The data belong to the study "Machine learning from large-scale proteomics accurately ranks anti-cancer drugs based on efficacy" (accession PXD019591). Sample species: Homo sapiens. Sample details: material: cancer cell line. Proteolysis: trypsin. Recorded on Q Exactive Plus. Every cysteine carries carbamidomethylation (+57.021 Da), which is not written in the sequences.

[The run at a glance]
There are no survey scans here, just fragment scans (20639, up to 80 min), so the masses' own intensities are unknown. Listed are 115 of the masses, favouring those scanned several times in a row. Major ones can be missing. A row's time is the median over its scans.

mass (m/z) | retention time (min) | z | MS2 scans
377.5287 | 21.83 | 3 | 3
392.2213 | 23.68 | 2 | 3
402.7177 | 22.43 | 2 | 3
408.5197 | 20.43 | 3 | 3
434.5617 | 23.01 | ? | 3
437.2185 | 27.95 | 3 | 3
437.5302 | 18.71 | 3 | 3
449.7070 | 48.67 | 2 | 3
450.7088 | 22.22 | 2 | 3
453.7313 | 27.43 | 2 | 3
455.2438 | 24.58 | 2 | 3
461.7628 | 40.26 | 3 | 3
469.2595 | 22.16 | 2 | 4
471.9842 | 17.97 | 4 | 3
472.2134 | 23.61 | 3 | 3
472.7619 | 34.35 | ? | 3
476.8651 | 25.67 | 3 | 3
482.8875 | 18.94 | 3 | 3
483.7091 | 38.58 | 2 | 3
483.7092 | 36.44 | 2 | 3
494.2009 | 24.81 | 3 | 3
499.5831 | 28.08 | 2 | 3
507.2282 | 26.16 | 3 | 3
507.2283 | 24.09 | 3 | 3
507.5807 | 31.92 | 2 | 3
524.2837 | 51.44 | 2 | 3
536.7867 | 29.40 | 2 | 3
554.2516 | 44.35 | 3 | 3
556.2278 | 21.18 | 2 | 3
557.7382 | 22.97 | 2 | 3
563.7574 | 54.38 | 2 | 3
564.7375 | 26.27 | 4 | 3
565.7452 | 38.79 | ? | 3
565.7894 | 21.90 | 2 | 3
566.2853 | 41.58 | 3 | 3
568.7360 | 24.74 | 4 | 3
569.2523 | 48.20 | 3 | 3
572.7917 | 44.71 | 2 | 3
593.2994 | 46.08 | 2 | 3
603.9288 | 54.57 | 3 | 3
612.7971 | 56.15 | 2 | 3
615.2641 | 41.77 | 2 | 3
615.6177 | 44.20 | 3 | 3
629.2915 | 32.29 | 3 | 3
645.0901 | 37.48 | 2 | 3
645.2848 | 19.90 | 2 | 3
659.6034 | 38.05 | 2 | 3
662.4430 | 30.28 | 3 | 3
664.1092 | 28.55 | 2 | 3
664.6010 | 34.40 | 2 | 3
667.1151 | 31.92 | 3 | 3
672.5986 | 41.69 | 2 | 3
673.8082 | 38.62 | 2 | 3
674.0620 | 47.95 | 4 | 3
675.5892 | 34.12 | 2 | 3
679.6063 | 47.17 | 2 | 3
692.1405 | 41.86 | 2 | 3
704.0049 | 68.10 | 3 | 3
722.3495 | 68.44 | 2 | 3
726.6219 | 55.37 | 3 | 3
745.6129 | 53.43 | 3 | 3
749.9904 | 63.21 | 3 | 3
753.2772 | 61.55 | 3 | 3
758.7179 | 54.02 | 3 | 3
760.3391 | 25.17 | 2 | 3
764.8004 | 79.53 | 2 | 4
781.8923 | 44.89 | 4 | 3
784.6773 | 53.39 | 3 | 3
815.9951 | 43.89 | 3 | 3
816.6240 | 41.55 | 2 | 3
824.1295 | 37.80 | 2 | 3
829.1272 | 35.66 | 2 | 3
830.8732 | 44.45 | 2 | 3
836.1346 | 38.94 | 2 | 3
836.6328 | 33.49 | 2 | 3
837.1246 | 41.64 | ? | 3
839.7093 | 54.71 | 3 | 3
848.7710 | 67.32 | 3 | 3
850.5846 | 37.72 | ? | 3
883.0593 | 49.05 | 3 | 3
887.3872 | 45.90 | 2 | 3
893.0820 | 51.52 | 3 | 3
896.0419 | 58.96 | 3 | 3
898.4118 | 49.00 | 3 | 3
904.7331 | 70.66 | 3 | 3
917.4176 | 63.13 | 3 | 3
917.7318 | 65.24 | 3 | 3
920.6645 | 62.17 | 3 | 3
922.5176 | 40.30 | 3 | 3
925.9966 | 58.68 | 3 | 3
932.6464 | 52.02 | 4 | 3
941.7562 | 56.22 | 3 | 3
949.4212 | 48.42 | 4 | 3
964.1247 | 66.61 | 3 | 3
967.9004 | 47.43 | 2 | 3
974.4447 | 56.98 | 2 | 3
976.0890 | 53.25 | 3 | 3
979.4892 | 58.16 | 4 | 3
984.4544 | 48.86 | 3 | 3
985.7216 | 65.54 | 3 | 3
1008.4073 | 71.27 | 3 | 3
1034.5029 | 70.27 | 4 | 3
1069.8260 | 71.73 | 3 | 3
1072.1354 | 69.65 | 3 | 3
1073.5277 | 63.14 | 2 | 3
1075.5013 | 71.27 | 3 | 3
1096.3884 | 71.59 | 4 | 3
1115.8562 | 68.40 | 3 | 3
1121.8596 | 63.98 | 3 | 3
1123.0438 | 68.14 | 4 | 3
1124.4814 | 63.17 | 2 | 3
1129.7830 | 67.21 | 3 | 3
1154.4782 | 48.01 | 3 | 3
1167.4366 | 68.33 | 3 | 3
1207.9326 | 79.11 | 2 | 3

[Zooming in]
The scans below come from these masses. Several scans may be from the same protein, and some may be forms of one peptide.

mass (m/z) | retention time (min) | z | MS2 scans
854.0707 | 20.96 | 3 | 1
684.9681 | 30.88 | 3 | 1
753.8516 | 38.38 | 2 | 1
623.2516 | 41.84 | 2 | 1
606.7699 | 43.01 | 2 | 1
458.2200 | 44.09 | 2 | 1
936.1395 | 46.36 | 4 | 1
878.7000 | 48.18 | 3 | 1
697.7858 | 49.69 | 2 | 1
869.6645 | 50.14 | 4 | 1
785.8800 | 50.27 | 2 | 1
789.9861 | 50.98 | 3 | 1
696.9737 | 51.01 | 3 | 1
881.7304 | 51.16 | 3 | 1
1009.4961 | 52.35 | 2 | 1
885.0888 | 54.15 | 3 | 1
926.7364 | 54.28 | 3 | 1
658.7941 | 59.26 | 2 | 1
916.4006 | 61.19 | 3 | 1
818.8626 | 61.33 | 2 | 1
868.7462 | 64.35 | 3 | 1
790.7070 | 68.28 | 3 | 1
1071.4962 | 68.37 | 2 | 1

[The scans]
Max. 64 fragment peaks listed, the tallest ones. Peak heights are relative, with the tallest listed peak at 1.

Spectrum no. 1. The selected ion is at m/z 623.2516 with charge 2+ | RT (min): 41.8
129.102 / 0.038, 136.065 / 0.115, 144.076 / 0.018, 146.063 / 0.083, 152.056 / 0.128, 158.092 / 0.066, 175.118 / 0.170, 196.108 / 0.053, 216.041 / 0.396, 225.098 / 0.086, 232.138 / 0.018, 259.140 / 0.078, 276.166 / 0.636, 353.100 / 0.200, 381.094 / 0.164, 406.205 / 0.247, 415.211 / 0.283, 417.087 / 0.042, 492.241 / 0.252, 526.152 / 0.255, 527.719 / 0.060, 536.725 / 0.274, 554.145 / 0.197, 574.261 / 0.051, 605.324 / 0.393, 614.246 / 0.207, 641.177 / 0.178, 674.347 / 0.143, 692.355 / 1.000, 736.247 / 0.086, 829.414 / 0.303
Best hit: (+42.01)-MY(+79.97)HSLSETR
Probability correct: 0.99
Protein: TBC1 domain family member 5 (TBC1D5, Q92609)
Identified fragments:
a_1: 146.063
y_1-17: 158.092
y_1: 175.118
immonium Y(ph): 216.041
int. HS: 225.098
y_2-17: 259.140
y_2: 276.166
int. Y(+79.97)H-28: 353.100
int. Y(+79.97)H: 381.094
y_7-18(2+): 406.205
y_7(2+): 415.211
b_2: 417.087
y_4: 492.241
a_3: 526.152
y_8-18(2+): 527.719
y_8(2+): 536.725
b_3: 554.145
parent-98(2+): 574.261
y_5: 605.324
parent-18(2+): 614.246
b_4: 641.177
y_6-18: 674.347
y_6: 692.355
b_5-18: 736.247
y_7: 829.414

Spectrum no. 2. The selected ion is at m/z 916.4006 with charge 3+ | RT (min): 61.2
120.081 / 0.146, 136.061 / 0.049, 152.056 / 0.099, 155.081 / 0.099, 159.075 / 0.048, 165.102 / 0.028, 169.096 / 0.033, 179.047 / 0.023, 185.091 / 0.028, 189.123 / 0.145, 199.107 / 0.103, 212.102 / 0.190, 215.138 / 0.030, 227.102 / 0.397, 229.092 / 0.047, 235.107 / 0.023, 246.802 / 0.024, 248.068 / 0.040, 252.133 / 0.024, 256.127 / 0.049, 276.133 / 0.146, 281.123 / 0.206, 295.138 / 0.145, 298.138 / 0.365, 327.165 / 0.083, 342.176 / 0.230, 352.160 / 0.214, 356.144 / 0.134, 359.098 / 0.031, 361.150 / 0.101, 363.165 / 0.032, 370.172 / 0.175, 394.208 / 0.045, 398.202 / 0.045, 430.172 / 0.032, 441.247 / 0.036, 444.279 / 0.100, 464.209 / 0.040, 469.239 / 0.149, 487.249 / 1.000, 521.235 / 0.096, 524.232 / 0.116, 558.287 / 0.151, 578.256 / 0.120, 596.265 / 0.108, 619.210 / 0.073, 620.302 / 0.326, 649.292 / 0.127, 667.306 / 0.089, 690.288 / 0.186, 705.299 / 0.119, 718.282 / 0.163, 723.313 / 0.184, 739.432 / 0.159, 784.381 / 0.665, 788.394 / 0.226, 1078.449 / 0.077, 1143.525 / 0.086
Best hit: FQSCLSPEEPAPES(+79.97)PQVPEAPGGSAV
Probability correct: 0.90
Protein: TSC22 domain family protein 3 (TSC22D3, Q99576)
Identified fragments:
immonium F: 120.081
y_2: 189.123
int. PGG: 212.102
b_2: 276.133
int. EPA: 298.138
int. PEE: 356.144
int. SCL: 361.150
b_3: 363.165
int. PGGSA: 370.172
y_6-18: 469.239
y_6: 487.249
int. PEEPA: 524.232
y_7: 558.287
int. PES(+79.97)PQ: 619.210
b_6-18: 705.299
int. PES(+79.97)PQV: 718.282
b_6: 723.313
y_9: 784.381
b_9: 1078.449

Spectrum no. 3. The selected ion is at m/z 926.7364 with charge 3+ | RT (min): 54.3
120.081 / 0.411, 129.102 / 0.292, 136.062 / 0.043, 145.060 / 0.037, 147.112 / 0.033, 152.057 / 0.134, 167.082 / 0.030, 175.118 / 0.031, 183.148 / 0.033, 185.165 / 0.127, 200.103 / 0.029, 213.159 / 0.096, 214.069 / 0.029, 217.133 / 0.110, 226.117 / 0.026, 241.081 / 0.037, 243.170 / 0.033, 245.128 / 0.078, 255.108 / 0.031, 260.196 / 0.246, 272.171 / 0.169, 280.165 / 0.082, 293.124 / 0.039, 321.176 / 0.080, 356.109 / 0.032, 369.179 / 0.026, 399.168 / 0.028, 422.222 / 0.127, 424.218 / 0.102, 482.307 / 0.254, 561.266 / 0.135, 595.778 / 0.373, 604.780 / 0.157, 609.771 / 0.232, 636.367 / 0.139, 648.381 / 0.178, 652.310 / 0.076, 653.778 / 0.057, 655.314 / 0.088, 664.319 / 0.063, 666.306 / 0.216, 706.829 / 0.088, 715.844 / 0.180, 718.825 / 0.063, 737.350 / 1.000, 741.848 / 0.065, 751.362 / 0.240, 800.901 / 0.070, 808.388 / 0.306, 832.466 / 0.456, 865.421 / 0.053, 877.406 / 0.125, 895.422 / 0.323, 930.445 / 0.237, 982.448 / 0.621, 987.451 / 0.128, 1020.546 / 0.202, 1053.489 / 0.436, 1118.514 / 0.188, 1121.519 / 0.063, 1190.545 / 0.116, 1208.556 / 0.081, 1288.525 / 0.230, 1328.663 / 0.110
Best hit: FPPPQELS(+79.97)QDSFGSQASSAPSMTSSK
Probability correct: 0.85
Protein: AT-rich interactive domain-containing protein 1A (ARID1A, O14497)
Identified fragments:
immonium F: 120.081
y_1-18: 129.102
int. GS: 145.060
y_1: 147.112
int. QA: 200.103
a_2: 217.133
int. PQ: 226.117
b_2: 245.128
y_3: 321.176
y_7(2+): 369.179
y_4: 422.222
y_7: 737.350
y_8: 808.388
y_9-18: 877.406
y_9: 895.422
y_10: 982.448
y_11: 1053.489
b_10-98: 1121.519
b_11-98: 1208.556
b_11-18: 1288.525

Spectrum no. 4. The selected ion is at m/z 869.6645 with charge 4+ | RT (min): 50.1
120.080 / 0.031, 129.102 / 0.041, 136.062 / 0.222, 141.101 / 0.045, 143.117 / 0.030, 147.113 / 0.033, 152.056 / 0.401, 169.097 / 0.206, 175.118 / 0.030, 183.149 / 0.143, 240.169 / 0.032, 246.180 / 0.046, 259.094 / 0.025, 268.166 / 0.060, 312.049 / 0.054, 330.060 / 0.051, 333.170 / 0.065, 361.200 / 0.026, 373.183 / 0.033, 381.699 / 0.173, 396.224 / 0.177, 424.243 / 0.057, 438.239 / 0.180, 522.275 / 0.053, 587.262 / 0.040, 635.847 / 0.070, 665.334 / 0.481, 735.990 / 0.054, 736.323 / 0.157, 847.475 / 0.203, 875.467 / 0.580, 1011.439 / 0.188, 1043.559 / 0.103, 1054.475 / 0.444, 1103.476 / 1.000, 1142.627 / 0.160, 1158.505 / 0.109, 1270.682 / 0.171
Best hit: ERGPPQPLPAVQPSGPINMEETRPEGSYFS(+79.97)K
Probability correct: 0.30
Runners-up: ERGPPQPLPAVQPSGPINMEETRPEGS(+79.97)YFSK - 0.25; ERGPPQPLPAVQPSGPINMEETRPEGSY(+79.97)FSK - 0.25; ERGPPQPLPAVQPSGPINMEET(+79.97)RPEGSYFSK - 0.10
Protein: PALM2-AKAP2 fusion protein (PALM2AKAP2, Q9Y2D5)
Identified fragments (first sequence):
immonium F: 120.080
y_1-18: 129.102
int. PA-28: 141.101
y_1: 147.113
int. PA: 169.097
int. EE: 259.094
int. PAV: 268.166
b_6(2+): 333.170
b_7-17(2+): 373.183
b_7(2+): 381.699
int. PAVQ: 396.224
b_8(2+): 438.239
b_12(2+): 635.847
b_6: 665.334
y_19(3+): 735.990
a_8: 847.475
b_8: 875.467
y_17(2+): 1011.439
b_10: 1043.559
y_19(2+): 1103.476
b_11: 1142.627
y_20-18(2+): 1158.505
b_12: 1270.682

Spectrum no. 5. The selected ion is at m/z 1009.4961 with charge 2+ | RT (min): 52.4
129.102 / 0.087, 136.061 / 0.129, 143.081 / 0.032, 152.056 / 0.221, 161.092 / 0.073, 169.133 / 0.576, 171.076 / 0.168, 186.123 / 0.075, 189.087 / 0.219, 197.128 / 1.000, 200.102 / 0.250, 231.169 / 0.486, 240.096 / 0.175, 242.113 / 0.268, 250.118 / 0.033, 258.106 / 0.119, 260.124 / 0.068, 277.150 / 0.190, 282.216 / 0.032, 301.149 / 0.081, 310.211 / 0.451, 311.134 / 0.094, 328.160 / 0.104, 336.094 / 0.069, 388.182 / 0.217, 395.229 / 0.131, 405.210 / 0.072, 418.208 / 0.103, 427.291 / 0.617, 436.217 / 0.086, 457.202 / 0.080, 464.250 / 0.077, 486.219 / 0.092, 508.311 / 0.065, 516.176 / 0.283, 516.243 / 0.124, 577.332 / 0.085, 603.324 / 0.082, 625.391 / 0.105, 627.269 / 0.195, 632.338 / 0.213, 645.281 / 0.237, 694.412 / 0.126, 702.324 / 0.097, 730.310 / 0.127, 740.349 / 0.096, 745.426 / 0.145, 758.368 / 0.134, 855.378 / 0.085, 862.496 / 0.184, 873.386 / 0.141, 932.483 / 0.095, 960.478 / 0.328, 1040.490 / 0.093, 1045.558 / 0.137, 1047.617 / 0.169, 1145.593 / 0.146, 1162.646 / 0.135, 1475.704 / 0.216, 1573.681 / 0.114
Best hit: STAQQELDGKPAS(+79.97)PTPVIV
Probability correct: 0.99
Protein: Coatomer subunit beta' (COPB2, P35606)
Identified fragments:
a_2: 161.092
int. PV-28: 169.133
b_2-18: 171.076
int. GK: 186.123
b_2: 189.087
int. PV: 197.128
int. AQ: 200.102
y_2: 231.169
int. QE-18: 240.096
b_3-18: 242.113
int. QE: 258.106
b_3: 260.124
int. TAQ: 301.149
int. PVI: 310.211
int. AQQ: 328.160
int. PAS(+79.97): 336.094
b_4: 388.182
int. PTPV: 395.229
y_4: 427.291
int. AQQE: 457.202
int. QELD: 486.219
int. PTPVI: 508.311
b_5: 516.243
y_6: 625.391
b_6-18: 627.269
b_6: 645.281
y_7-98: 694.412
b_7-18: 740.349
b_7: 758.368
b_8-18: 855.378
y_9-98: 862.496
b_8: 873.386
y_9: 960.478
b_10-18: 1040.490
y_11-98: 1047.617
y_11: 1145.593
y_12-98: 1162.646
b_15-18: 1573.681

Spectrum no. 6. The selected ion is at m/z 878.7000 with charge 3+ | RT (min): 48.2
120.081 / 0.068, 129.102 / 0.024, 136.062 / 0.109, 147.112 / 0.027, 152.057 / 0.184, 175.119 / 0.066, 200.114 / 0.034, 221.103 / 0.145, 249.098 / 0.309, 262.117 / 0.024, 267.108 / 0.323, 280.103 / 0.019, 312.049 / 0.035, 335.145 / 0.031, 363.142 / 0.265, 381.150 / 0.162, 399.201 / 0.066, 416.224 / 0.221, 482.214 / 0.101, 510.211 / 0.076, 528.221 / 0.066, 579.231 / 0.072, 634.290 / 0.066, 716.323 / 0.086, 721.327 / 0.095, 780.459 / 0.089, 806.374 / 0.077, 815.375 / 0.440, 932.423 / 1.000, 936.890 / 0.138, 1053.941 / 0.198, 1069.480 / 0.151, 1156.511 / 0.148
Best hit: EHNFSFY(+79.97)PTFQSHPNSSMPGSR
Probability correct: 0.95
Protein: Receptor-type tyrosine-protein kinase FLT3 (FLT3, P36888)
Identified fragments:
immonium F: 120.081
y_1: 175.119
b_2-18: 249.098
int. NF: 262.117
b_2: 267.108
b_3-18: 363.142
b_3: 381.150
y_4-17: 399.201
y_4: 416.224
b_4-18: 510.211
b_4: 528.221
y_6: 634.290
y_13(2+): 716.323
y_7: 721.327
y_15-18(2+): 806.374
y_15(2+): 815.375
y_9: 932.423
y_16(2+): 936.890
y_18(2+): 1053.941
y_10: 1069.480
y_11: 1156.511

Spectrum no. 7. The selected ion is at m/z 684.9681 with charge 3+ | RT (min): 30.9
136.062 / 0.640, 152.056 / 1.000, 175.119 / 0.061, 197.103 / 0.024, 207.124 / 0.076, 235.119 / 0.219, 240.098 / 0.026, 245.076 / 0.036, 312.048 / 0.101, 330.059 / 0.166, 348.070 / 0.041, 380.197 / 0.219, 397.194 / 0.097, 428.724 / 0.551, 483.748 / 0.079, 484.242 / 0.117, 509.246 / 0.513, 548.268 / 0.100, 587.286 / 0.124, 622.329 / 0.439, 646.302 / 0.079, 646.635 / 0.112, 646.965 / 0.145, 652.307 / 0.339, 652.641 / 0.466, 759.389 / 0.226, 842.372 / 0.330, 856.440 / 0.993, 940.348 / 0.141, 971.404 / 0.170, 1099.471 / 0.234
Best hit: GRNSATS(+79.97)ADEQPHIGNYR
Probability correct: 0.75
Runners-up: GRNS(+79.97)ATSADEQPHIGNYR - 0.10
Protein: Serine/threonine-protein kinase MARK2 (MARK2, Q7KZI7)
Identified fragments (first sequence):
y_1: 175.119
b_2-17: 197.103
int. PH-28: 207.124
int. PH: 235.119
int. DE: 245.076
y_6(2+): 380.197
b_4-18: 397.194
y_7(2+): 428.724
y_8-17(2+): 484.242
y_4: 509.246
y_9-18(2+): 548.268
b_6: 587.286
y_5: 622.329
parent-98(3+): 652.307
parent-98(3+) iso1: 652.641
y_6: 759.389
b_9-98: 842.372
y_7: 856.440
b_9: 940.348
b_11-98: 1099.471

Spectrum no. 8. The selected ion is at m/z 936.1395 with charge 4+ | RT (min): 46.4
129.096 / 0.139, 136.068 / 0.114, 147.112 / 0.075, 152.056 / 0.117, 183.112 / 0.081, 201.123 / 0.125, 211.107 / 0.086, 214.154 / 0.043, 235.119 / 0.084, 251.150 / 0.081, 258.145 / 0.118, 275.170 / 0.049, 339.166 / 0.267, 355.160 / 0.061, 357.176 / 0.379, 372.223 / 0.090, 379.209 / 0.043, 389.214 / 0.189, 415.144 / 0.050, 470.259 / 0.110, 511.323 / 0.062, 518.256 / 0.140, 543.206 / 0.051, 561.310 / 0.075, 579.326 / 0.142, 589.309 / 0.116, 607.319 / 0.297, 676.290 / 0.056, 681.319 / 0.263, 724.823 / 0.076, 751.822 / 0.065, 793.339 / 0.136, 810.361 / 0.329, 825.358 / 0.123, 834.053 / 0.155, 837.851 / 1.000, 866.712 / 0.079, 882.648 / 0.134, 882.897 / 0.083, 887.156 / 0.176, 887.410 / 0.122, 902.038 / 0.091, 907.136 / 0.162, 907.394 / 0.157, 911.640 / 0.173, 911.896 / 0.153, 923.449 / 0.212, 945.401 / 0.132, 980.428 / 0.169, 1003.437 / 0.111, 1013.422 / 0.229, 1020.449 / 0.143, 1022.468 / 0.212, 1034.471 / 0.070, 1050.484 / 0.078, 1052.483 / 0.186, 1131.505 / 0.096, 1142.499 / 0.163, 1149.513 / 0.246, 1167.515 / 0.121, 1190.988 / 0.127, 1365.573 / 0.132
Best hit: EVQIHPDSDQIS(+79.97)GLHGNSFHS(+79.97)EDEIEYENQK
Probability correct: 0.50
Runners-up: EVQIHPDSDQISGLHGNS(+79.97)FHS(+79.97)EDEIEYENQK - 0.40; EVQIHPDS(+79.97)DQISGLHGNSFHS(+79.97)EDEIEYENQK - 0.10
Protein: Receptor-type tyrosine-protein kinase FLT3 (FLT3, P36888)
Identified fragments (first sequence):
y_1: 147.112
a_2: 201.123
b_2-18: 211.107
int. HP: 235.119
int. IH: 251.150
y_2-17: 258.145
y_2: 275.170
b_3-18: 339.166
b_3: 357.176
int. QIH: 379.209
y_3: 389.214
int. PDSD: 415.144
b_4: 470.259
y_4: 518.256
int. PDSDQ: 543.206
a_5: 579.326
b_5-18: 589.309
b_5: 607.319
y_5: 681.319
y_12-98(2+): 751.822
y_6-17: 793.339
y_6: 810.361
y_13-98(2+): 825.358
parent-98(4+): 911.640
parent-98(4+) iso1: 911.896
y_7: 923.449
b_9-18: 1003.437
b_19-98(2+): 1022.468
y_8-18: 1034.471
y_8: 1052.483
b_10-18: 1131.505
b_10: 1149.513
y_9: 1167.515
y_11-98: 1365.573

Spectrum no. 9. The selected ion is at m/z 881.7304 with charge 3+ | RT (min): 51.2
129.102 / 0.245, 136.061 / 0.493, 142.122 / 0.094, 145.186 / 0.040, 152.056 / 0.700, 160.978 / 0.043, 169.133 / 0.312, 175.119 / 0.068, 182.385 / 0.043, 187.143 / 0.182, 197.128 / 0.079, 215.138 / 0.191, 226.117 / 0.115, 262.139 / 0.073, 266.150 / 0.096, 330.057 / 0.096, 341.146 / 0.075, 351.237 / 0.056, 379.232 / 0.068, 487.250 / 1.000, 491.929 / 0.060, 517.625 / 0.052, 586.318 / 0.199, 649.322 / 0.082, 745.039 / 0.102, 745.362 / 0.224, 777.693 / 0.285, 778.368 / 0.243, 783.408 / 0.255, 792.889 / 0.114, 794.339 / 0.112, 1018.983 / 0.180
Best hit: LTPVS(+79.97)LSNS(+79.97)PIKGADCQEVPQDK
Probability correct: 0.40
Runners-up: LTPVSLS(+79.97)NS(+79.97)PIKGADCQEVPQDK - 0.30; LTPVS(+79.97)LS(+79.97)NSPIKGADCQEVPQDK - 0.10; LT(+79.97)PVSLSNS(+79.97)PIKGADCQEVPQDK - 0.05
Protein: Transcriptional regulator ATRX (ATRX, P46100)
Identified fragments (first sequence):
y_1-18: 129.102
a_2: 187.143
b_2-18: 197.128
b_2: 215.138
y_2: 262.139
int. PQD: 341.146
y_4: 487.250
y_5: 586.318
b_7: 778.368
y_14(2+): 792.889

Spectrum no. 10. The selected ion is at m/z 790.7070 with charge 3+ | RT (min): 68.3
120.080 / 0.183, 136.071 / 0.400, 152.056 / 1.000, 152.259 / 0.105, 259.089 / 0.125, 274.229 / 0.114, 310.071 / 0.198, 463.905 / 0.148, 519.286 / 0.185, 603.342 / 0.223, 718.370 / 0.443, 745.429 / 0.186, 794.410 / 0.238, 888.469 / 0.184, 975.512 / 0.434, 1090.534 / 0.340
Best hit: S(+79.97)VNVSLTQEELDSGLDELSVR
Probability correct: 0.40
Runners-up: SVNVS(+79.97)LTQEELDSGLDELSVR - 0.35; SVNVSLT(+79.97)QEELDSGLDELSVR - 0.15
Protein: PALM2-AKAP2 fusion protein (PALM2AKAP2, Q9Y2D5)
Identified fragments (first sequence):
y_5: 603.342
y_6: 718.370
y_8: 888.469
y_9: 975.512
y_10: 1090.534

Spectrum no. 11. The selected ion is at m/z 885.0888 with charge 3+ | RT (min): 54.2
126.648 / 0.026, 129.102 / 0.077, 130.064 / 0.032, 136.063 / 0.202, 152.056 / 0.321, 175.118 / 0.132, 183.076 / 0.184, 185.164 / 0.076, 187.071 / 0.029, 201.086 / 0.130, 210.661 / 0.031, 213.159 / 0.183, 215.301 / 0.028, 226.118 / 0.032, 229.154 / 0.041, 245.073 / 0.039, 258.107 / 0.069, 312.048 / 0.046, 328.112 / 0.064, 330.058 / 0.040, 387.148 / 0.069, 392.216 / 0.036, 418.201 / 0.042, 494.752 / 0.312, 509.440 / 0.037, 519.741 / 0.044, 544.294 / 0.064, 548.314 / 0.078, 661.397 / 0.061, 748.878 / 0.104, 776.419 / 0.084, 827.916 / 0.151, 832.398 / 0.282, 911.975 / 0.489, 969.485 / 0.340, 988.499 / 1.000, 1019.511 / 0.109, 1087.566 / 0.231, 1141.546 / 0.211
Best hit: VLAGQWTGS(+79.97)TENLEVPDDISTGKR
Probability correct: 0.45
Runners-up: VLAGQWTGST(+79.97)ENLEVPDDISTGKR - 0.25; VLAGQWT(+79.97)GSTENLEVPDDISTGKR - 0.20
Protein: Girdin (CCDC88A, Q3V6T2)
Identified fragments (first sequence):
y_1: 175.118
a_2: 185.164
b_2: 213.159
int. PDD: 328.112
y_9(2+): 494.752
y_10(2+): 544.294
y_5: 548.314
y_6: 661.397
y_7: 776.419
y_9: 988.499
y_10: 1087.566

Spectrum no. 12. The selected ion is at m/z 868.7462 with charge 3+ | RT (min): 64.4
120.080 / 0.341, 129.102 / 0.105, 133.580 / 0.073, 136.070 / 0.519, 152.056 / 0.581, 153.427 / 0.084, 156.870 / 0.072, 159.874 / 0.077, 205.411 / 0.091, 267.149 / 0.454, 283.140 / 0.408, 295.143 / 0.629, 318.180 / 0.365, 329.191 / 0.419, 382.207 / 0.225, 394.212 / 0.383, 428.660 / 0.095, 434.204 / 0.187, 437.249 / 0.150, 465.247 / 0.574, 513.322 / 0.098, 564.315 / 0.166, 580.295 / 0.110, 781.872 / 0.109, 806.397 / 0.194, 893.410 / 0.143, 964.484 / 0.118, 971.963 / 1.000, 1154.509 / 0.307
Best hit: FFVAVPGQVIS(+79.97)PQSSSSGTDLTGDK
Probability correct: 0.80
Protein: C-Jun-amino-terminal kinase-interacting protein 4 (SPAG9, O60271), if the peptide is right
Identified fragments:
immonium F: 120.080
y_1-18: 129.102
y_5(2+): 267.149
int. PGQ: 283.140
b_2: 295.143
int. FVA: 318.180
int. VPGQ: 382.207
b_3: 394.212
b_4: 465.247
b_5: 564.315
y_9: 893.410
y_20-98(2+): 971.963
y_12: 1154.509

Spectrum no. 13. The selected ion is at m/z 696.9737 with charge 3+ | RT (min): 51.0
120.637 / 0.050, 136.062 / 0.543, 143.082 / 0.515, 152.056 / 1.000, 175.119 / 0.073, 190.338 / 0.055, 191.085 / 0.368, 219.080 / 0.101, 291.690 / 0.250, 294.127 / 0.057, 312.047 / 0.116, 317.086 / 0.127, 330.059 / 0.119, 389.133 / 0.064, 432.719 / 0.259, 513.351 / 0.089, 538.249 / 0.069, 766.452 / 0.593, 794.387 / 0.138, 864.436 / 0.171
Best hit: SMGTGDT(+79.97)PGLEVPSS(+79.97)PLRK
Probability correct: 0.40
Runners-up: SMGT(+79.97)GDTPGLEVPSS(+79.97)PLRK - 0.10; S(+79.97)MGTGDTPGLEVPSS(+79.97)PLRK - 0.05
Protein: Zinc finger C3HC-type protein 1 (ZC3HC1, Q86WB0), if the peptide is right
Identified fragments (first sequence):
a_2: 191.085
b_2: 219.080
y_5-98(2+): 291.690
y_7(2+): 432.719
y_4: 513.351
y_7-98: 766.452
y_7: 864.436

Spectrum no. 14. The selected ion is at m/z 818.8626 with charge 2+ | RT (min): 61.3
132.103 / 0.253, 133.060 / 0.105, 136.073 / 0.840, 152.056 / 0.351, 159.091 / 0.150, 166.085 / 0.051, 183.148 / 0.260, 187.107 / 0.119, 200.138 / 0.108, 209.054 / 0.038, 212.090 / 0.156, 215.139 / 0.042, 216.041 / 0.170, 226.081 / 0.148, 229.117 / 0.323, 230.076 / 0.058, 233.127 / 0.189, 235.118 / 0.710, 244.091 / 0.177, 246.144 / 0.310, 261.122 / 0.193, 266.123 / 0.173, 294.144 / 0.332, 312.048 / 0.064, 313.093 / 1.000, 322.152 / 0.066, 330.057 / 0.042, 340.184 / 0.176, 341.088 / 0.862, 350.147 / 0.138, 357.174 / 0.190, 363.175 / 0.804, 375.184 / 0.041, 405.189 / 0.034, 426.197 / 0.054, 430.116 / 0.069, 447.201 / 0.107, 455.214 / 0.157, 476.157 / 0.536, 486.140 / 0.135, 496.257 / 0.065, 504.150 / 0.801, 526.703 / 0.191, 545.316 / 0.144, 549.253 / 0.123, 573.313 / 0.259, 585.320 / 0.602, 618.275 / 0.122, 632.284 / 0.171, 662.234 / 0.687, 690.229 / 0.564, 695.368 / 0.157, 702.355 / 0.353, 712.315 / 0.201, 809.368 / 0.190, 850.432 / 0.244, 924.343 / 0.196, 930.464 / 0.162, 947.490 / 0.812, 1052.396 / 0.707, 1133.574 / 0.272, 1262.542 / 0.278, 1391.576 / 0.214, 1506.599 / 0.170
Best hit: YPY(+79.97)WPHQPIENL
Probability correct: 0.50
Runners-up: Y(+79.97)PYWPHQPIENL - 0.50
Protein: ATP synthase peripheral stalk subunit d, mitochondrial (ATP5PD, O75947)
Identified fragments (first sequence):
y_1: 132.103
immonium Y: 136.073
immonium W: 159.091
immonium Y(ph): 216.041
int. EN-18: 226.081
y_2-17: 229.117
a_2: 233.127
int. PH: 235.118
int. EN: 244.091
y_2: 246.144
b_2: 261.122
int. HQ: 266.123
int. PY(+79.97)-28: 313.093
int. PIE: 340.184
int. PY(+79.97): 341.088
y_3-18: 357.174
int. PHQ: 363.175
y_3: 375.184
int. Y(+79.97)W: 430.116
a_3: 476.157
b_3-18: 486.140
b_3: 504.150
b_7(2+): 526.703
int. WPHQ: 549.253
int. PHQPI: 573.313
y_5: 585.320
a_4: 662.234
b_4: 690.229
y_6-18: 695.368
int. PHQPIE: 702.355
y_7: 850.432
b_6: 924.343
y_8-17: 930.464
y_8: 947.490
b_7: 1052.396
y_9: 1133.574
b_9: 1262.542
b_10: 1391.576

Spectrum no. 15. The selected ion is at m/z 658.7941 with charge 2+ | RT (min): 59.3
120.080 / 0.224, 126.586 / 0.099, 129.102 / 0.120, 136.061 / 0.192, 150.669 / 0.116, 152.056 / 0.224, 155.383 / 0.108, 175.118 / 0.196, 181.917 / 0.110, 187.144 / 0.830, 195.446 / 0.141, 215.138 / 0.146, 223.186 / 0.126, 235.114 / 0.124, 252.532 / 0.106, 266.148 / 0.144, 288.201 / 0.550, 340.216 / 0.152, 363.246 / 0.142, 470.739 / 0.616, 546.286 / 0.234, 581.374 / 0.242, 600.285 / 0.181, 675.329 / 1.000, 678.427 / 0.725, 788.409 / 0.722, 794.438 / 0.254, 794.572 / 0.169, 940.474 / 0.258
Best hit: TLS(+79.97)M(+15.99)IEEEIR
Probability correct: 0.95
Protein: PALM2-AKAP2 fusion protein (PALM2AKAP2, Q9Y2D5)
Identified fragments:
y_1: 175.118
a_2: 187.144
b_2: 215.138
y_2: 288.201
y_4: 546.286
y_5: 675.329
y_6: 788.409

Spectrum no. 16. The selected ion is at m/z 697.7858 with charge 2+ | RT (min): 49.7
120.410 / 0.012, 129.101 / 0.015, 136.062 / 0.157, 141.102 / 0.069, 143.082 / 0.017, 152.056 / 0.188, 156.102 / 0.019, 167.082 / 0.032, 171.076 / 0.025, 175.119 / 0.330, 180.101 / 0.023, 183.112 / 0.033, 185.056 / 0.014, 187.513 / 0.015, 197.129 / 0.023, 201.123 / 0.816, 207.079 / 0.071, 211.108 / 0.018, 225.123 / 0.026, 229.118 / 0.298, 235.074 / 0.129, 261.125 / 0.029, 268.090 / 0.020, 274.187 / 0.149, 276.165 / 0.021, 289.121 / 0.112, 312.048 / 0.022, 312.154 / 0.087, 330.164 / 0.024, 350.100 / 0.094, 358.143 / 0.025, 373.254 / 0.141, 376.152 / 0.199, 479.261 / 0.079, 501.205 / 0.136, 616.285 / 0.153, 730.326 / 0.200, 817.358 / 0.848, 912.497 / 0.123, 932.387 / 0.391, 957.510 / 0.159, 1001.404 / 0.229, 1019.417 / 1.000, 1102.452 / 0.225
Best hit: DIM(+15.99)SDSNY(+79.97)VVR
Probability correct: 0.99
Protein: Receptor-type tyrosine-protein kinase FLT3 (FLT3, P36888)
Identified fragments:
y_1: 175.119
a_2: 201.123
int. M(+15.99)S-28: 207.079
b_2-18: 211.108
b_2: 229.118
int. M(+15.99)S: 235.074
int. IM(+15.99): 261.125
y_2: 274.187
b_3-64: 312.154
int. M(+15.99)SD: 350.100
b_3-18: 358.143
y_3: 373.254
b_3: 376.152
y_8-18(2+): 501.205
y_4: 616.285
y_5: 730.326
y_6: 817.358
y_7: 932.387
y_8-18: 1001.404
y_8: 1019.417
y_9-64: 1102.452

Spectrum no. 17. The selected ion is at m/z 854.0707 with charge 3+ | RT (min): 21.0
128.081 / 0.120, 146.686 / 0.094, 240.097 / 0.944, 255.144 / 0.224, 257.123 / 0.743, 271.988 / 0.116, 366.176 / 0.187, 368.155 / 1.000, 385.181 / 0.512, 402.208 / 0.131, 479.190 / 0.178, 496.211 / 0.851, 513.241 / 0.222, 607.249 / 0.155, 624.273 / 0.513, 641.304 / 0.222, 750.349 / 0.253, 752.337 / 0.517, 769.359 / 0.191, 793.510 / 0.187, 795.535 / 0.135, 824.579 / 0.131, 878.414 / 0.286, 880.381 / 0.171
Best hit: QQQQQQQQQQQQQQQQQQHV
Probability correct: 0.90
Protein: Vascular endothelial zinc finger 1 (VEZF1, Q14119)
Identified fragments:
b_2-17: 240.097
y_2: 255.144
b_2: 257.123
y_3-17: 366.176
b_3-17: 368.155
b_3: 385.181
b_4-17: 496.211
b_4: 513.241
b_5-17: 624.273
b_5: 641.304
y_6-17: 750.349
b_6-17: 752.337
b_6: 769.359
y_7-17: 878.414
b_7-17: 880.381

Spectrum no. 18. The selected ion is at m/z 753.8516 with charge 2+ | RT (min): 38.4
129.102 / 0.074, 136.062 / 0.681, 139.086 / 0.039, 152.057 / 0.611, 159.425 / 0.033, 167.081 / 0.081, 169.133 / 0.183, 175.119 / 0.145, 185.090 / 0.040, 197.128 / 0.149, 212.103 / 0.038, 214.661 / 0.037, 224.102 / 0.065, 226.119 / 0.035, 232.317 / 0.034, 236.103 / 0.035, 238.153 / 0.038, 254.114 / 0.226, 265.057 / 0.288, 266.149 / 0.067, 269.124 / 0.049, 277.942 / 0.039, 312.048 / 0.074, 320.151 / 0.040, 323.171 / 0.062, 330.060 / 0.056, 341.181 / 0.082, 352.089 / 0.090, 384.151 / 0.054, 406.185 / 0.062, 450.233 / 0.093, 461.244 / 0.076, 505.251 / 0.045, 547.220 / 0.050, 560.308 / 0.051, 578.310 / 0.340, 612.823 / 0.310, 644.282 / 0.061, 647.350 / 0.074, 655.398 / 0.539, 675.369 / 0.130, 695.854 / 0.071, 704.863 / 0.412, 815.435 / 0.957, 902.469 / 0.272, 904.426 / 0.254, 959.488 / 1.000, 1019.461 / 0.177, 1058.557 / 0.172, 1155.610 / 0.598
Best hit: S(+79.97)PSPVGSPASVAQSR
Probability correct: 0.50
Runners-up: SPS(+79.97)PVGSPASVAQSR - 0.45
Protein: AT-rich interactive domain-containing protein 1A (ARID1A, O14497)
Identified fragments (first sequence):
b_2-98: 167.081
int. PV-28: 169.133
y_1: 175.119
int. PS: 185.090
int. PV: 197.128
b_3-98: 254.114
b_2: 265.057
int. SPVG: 341.181
b_3: 352.089
b_5-98: 450.233
y_4: 461.244
y_5: 560.308
y_12(2+): 578.310
y_13-18(2+): 612.823
y_6: 647.350
parent-98(2+): 704.863
y_8: 815.435
y_9: 902.469
y_10: 959.488
y_11: 1058.557
y_12: 1155.610

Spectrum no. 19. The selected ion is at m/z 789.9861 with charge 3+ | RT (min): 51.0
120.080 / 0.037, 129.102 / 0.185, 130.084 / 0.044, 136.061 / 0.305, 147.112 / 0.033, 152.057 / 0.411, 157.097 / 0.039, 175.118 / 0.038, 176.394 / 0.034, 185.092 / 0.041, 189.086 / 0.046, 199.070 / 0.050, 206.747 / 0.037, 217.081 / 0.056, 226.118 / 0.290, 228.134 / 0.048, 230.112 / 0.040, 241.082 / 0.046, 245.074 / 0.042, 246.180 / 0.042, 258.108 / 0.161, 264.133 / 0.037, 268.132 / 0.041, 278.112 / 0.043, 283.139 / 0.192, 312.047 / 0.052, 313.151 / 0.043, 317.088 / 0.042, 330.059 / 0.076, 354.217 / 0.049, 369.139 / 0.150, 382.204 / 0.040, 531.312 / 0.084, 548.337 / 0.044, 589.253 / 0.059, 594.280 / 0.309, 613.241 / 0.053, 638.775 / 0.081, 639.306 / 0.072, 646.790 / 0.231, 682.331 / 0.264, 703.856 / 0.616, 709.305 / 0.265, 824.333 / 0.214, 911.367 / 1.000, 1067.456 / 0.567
Best hit: DTTSFEDIS(+79.97)PQGVSDDSSTGSR
Probability correct: 0.65
Runners-up: DTTS(+79.97)FEDISPQGVSDDSSTGSR - 0.15; DTT(+79.97)SFEDISPQGVSDDSSTGSR - 0.10
Protein: Girdin (CCDC88A, Q3V6T2)
Identified fragments (first sequence):
immonium F: 120.080
int. GV-28: 129.102
int. GV: 157.097
y_1: 175.118
a_2: 189.086
b_2-18: 199.070
b_2: 217.081
int. PQ: 226.118
int. ED: 245.074
int. PQG: 283.139
y_12-18(2+): 589.253
y_6: 594.280
y_13(2+): 646.790
y_7: 709.305
y_8: 824.333
y_9: 911.367
y_11: 1067.456

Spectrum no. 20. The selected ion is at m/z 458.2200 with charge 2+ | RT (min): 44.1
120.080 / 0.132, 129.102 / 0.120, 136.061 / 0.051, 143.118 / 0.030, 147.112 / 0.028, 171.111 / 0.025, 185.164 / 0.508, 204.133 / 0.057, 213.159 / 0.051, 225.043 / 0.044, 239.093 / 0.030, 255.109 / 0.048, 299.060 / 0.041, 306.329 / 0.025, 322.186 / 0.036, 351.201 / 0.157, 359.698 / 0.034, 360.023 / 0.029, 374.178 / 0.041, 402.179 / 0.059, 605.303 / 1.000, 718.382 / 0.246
Best hit: VLGS(+79.97)GAFGK
Probability correct: 0.99
Protein: Receptor-type tyrosine-protein kinase FLT3 (FLT3, P36888) (or a close relative)
Identified fragments:
immonium F: 120.080
y_1-18: 129.102
int. LG-28: 143.118
y_1: 147.112
int. LG: 171.111
a_2: 185.164
y_2: 204.133
b_2: 213.159
y_3: 351.201
y_8-98(2+): 359.698
y_7-98: 605.303
y_8-98: 718.382

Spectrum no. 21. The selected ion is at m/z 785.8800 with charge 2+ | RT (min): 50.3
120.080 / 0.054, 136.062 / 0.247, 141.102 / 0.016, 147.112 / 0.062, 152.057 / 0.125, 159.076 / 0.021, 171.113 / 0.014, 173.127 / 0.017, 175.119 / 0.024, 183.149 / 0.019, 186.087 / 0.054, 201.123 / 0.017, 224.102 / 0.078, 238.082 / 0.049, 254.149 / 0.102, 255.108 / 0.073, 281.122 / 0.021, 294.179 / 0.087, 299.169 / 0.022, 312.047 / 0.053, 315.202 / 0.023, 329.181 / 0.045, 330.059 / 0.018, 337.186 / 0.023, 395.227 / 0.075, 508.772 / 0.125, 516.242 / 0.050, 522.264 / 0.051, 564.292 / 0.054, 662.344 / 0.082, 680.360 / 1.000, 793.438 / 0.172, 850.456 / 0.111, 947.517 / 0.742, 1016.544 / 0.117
Best hit: ASIGQS(+79.97)PGLPSTTFK
Probability correct: 0.99
Protein: Regulation of nuclear pre-mRNA domain-containing protein 2 (RPRD2, Q5VT52)
Identified fragments:
immonium F: 120.080
y_1: 147.112
b_2: 159.076
int. IG: 171.113
int. SI-28: 173.127
int. GQ: 186.087
int. SI: 201.123
b_3-18: 254.149
y_2: 294.179
int. IGQ: 299.169
b_4: 329.181
y_3: 395.227
y_10-98(2+): 508.772
y_6-18: 662.344
y_6: 680.360
y_7: 793.438
y_8: 850.456
y_9: 947.517
y_10-98: 1016.544

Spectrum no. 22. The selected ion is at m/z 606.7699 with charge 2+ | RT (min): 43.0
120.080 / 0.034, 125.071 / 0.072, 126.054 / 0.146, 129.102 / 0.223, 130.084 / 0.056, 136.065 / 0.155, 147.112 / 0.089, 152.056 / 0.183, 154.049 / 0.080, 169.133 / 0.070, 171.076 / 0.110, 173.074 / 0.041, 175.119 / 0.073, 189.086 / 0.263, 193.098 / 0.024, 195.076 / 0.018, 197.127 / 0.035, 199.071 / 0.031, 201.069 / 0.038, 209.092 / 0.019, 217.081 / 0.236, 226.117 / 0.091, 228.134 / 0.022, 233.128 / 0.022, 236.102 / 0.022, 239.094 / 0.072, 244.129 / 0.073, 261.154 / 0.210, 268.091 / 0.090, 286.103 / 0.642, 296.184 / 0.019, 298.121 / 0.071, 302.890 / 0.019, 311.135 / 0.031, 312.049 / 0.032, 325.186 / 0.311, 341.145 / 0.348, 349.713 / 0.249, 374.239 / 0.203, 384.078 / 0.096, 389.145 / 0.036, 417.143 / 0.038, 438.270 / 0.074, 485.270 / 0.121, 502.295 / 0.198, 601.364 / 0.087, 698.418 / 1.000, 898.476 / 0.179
Best hit: SES(+79.97)MPVQLNK
Probability correct: 0.99
Protein: TBC1 domain family member 5 (TBC1D5, Q92609)
Identified fragments:
y_1-18: 129.102
y_1-17: 130.084
y_1: 147.112
int. PV-28: 169.133
a_2: 189.086
int. PV: 197.127
b_2-18: 199.071
b_2: 217.081
int. VQ: 228.134
y_2-17: 244.129
y_2: 261.154
b_3-98: 286.103
int. PVQ: 325.186
y_6(2+): 349.713
y_3: 374.239
b_3: 384.078
b_4-98: 417.143
int. PVQL: 438.270
y_4-17: 485.270
y_4: 502.295
y_5: 601.364
y_6: 698.418
y_8-98: 898.476

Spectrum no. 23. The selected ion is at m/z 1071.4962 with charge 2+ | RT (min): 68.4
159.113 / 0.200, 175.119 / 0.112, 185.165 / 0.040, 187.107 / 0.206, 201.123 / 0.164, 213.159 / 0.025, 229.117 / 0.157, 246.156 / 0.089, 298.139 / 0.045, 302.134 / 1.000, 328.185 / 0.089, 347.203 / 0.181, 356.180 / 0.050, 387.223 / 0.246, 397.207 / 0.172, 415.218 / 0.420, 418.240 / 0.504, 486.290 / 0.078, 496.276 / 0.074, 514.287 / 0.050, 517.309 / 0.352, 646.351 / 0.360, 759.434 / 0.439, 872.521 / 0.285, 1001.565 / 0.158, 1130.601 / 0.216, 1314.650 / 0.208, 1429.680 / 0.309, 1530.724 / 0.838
Best hit: SVDLVTDS(+79.97)DEEILEVATAR
Probability correct: 0.99
Protein: NFATC2-interacting protein (NFATC2IP, Q8NCF5)
Identified fragments:
a_2: 159.113
y_1: 175.119
int. LV-28: 185.165
b_2: 187.107
int. VT: 201.123
int. LV: 213.159
int. DL: 229.117
y_2: 246.156
b_3: 302.134
int. VDL: 328.185
y_3: 347.203
a_4: 387.223
b_4-18: 397.207
b_4: 415.218
y_4: 418.240
a_5: 486.290
b_5-18: 496.276
b_5: 514.287
y_5: 517.309
y_6: 646.351
y_7: 759.434
y_8: 872.521
y_9: 1001.565
y_10: 1130.601
y_12-98: 1314.650
y_13-98: 1429.680
y_14-98: 1530.724

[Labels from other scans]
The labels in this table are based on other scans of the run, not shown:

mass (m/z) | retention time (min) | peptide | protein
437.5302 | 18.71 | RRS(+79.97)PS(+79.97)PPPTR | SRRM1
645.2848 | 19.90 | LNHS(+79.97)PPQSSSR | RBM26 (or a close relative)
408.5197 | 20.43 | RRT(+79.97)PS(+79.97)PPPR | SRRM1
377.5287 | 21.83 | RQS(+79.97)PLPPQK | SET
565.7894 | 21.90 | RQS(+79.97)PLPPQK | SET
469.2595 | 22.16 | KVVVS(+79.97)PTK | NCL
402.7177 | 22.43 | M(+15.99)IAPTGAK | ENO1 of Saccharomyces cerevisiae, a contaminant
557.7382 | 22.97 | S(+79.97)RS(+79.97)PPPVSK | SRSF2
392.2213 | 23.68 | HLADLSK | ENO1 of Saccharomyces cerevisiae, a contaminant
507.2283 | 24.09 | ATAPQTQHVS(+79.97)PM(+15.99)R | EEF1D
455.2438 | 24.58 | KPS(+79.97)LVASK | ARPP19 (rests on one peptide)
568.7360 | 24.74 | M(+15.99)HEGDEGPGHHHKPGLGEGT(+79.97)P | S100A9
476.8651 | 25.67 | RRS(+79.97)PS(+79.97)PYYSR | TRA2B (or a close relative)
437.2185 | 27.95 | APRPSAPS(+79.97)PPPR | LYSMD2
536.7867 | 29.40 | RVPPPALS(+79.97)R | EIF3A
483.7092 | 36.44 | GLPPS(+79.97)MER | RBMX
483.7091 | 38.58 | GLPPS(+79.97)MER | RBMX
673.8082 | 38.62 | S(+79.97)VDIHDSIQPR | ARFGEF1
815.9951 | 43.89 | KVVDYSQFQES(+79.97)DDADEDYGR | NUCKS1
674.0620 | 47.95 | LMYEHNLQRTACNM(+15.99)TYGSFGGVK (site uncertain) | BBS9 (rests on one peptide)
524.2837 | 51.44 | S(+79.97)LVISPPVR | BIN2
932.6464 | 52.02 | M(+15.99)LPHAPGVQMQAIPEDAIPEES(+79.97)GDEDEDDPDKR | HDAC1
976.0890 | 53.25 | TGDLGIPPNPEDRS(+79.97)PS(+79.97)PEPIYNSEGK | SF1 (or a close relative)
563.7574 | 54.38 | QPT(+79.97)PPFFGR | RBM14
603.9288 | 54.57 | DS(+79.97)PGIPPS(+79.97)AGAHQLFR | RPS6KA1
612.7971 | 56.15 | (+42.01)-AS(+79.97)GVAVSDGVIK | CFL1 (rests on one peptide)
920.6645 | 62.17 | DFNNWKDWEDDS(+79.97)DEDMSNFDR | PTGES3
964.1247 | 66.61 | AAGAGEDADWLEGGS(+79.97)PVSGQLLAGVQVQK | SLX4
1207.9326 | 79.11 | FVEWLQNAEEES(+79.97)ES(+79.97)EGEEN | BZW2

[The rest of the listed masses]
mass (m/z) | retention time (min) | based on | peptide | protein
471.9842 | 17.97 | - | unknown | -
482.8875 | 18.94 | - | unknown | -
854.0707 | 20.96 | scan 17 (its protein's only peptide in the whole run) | QQQQQQQQQQQQQQQQQQHV | VEZF1 (rests on one peptide)
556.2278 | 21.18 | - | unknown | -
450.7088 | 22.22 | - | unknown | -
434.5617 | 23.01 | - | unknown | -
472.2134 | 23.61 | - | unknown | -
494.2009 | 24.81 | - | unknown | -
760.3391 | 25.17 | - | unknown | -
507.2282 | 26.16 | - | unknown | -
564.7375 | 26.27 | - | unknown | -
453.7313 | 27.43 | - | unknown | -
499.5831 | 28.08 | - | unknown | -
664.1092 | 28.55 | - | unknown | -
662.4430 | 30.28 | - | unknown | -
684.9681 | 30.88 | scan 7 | GRNSATS(+79.97)ADEQPHIGNYR (site uncertain) | MARK2
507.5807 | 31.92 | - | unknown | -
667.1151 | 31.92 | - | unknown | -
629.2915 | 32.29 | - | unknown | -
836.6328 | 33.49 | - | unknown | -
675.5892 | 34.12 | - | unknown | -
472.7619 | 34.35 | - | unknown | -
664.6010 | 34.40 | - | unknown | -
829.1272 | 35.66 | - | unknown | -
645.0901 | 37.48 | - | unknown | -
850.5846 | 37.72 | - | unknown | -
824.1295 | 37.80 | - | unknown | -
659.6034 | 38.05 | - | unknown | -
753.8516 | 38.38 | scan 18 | S(+79.97)PSPVGSPASVAQSR (site uncertain) | ARID1A
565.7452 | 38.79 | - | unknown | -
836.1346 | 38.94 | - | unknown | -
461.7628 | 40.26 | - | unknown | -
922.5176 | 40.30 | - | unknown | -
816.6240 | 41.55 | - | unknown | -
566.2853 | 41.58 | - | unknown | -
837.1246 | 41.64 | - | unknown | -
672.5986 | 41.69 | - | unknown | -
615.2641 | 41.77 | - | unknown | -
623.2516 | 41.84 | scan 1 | (+42.01)-MY(+79.97)HSLSETR | TBC1D5
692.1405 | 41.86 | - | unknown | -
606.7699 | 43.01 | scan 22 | SES(+79.97)MPVQLNK | TBC1D5
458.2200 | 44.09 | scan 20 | VLGS(+79.97)GAFGK | FLT3 (or a close relative)
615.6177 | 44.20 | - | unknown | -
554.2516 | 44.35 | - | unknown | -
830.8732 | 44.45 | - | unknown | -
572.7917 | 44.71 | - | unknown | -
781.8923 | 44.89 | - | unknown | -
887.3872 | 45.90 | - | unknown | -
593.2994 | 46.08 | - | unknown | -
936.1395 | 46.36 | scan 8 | EVQIHPDSDQIS(+79.97)GLHGNSFHS(+79.97)EDEIEYENQK (site uncertain) | FLT3
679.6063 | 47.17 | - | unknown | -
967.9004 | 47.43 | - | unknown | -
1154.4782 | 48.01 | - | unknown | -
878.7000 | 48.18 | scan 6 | EHNFSFY(+79.97)PTFQSHPNSSMPGSR | FLT3
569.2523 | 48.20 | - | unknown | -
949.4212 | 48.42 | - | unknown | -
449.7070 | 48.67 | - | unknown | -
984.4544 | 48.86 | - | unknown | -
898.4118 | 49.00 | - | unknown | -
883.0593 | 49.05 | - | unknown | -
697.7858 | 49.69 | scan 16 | DIM(+15.99)SDSNY(+79.97)VVR | FLT3
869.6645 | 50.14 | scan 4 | ERGPPQPLPAVQPSGPINMEETRPEGSYFS(+79.97)K (site uncertain) | PALM2AKAP2
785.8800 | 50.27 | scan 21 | ASIGQS(+79.97)PGLPSTTFK | RPRD2
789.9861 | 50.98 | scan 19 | DTTSFEDIS(+79.97)PQGVSDDSSTGSR (site uncertain) | CCDC88A
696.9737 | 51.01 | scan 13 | SMGTGDT(+79.97)PGLEVPSS(+79.97)PLRK (only a guess) | ZC3HC1, if the peptide is right
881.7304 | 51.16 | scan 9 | LTPVS(+79.97)LSNS(+79.97)PIKGADCQEVPQDK (site uncertain) | ATRX
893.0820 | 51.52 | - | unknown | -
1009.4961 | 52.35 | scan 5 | STAQQELDGKPAS(+79.97)PTPVIV | COPB2
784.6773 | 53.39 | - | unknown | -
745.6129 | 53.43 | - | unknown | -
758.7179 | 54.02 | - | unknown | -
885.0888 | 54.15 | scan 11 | VLAGQWTGS(+79.97)TENLEVPDDISTGKR (site uncertain) | CCDC88A
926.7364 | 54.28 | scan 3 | FPPPQELS(+79.97)QDSFGSQASSAPSMTSSK | ARID1A
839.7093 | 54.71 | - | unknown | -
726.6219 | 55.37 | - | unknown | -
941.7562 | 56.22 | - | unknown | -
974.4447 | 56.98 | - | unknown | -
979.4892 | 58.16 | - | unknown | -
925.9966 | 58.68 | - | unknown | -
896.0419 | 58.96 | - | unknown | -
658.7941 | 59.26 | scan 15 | TLS(+79.97)M(+15.99)IEEEIR | PALM2AKAP2
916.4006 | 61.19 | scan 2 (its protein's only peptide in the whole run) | FQSCLSPEEPAPES(+79.97)PQVPEAPGGSAV | TSC22D3 (rests on one peptide)
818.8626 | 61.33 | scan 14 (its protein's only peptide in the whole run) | YPY(+79.97)WPHQPIENL (site uncertain) | ATP5PD (rests on one peptide)
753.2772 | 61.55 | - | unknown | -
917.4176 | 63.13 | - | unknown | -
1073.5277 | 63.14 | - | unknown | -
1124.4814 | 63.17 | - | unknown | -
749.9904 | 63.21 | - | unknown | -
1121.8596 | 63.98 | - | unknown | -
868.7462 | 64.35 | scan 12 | FFVAVPGQVIS(+79.97)PQSSSSGTDLTGDK (uncertain) | SPAG9, if the peptide is right
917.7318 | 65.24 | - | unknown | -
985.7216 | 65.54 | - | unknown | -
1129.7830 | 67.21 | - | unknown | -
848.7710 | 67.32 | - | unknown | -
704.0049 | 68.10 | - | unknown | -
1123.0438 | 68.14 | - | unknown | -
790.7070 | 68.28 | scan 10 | S(+79.97)VNVSLTQEELDSGLDELSVR (site uncertain) | PALM2AKAP2
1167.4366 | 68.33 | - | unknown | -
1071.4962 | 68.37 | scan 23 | SVDLVTDS(+79.97)DEEILEVATAR | NFATC2IP
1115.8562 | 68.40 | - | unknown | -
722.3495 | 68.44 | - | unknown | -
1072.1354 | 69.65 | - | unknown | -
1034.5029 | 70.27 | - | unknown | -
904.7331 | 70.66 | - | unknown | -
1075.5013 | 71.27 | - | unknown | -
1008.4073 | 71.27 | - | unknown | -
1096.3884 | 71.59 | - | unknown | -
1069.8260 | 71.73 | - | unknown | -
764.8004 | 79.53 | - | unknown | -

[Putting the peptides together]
- Scans 1 and 22: 2 peptides of TBC1 domain family member 5 (TBC1D5, Q92609). These scans cover residues 1-9 and 520-529 of its 795 residues.
- Scans 3 and 18: 2 peptides of AT-rich interactive domain-containing protein 1A (ARID1A, O14497). These scans cover residues 597-622 and 696-710 of its 2285 residues.
- Scans 4, 10 and 15: 3 peptides of PALM2-AKAP2 fusion protein (PALM2AKAP2, Q9Y2D5). These scans cover residues 692-712, 884-914 and 949-958 of its 1103 residues.
- Scans 6, 8, 16 and 20: 4 peptides of Receptor-type tyrosine-protein kinase FLT3 (FLT3, P36888). These scans cover residues 615-623, 720-772 and 835-845 of its 993 residues. 1 of the peptides could also come from a close relative.
- Scans 11 and 19: 2 peptides of Girdin (CCDC88A, Q3V6T2). These scans cover residues 1500-1523 and 1558-1579 of its 1871 residues.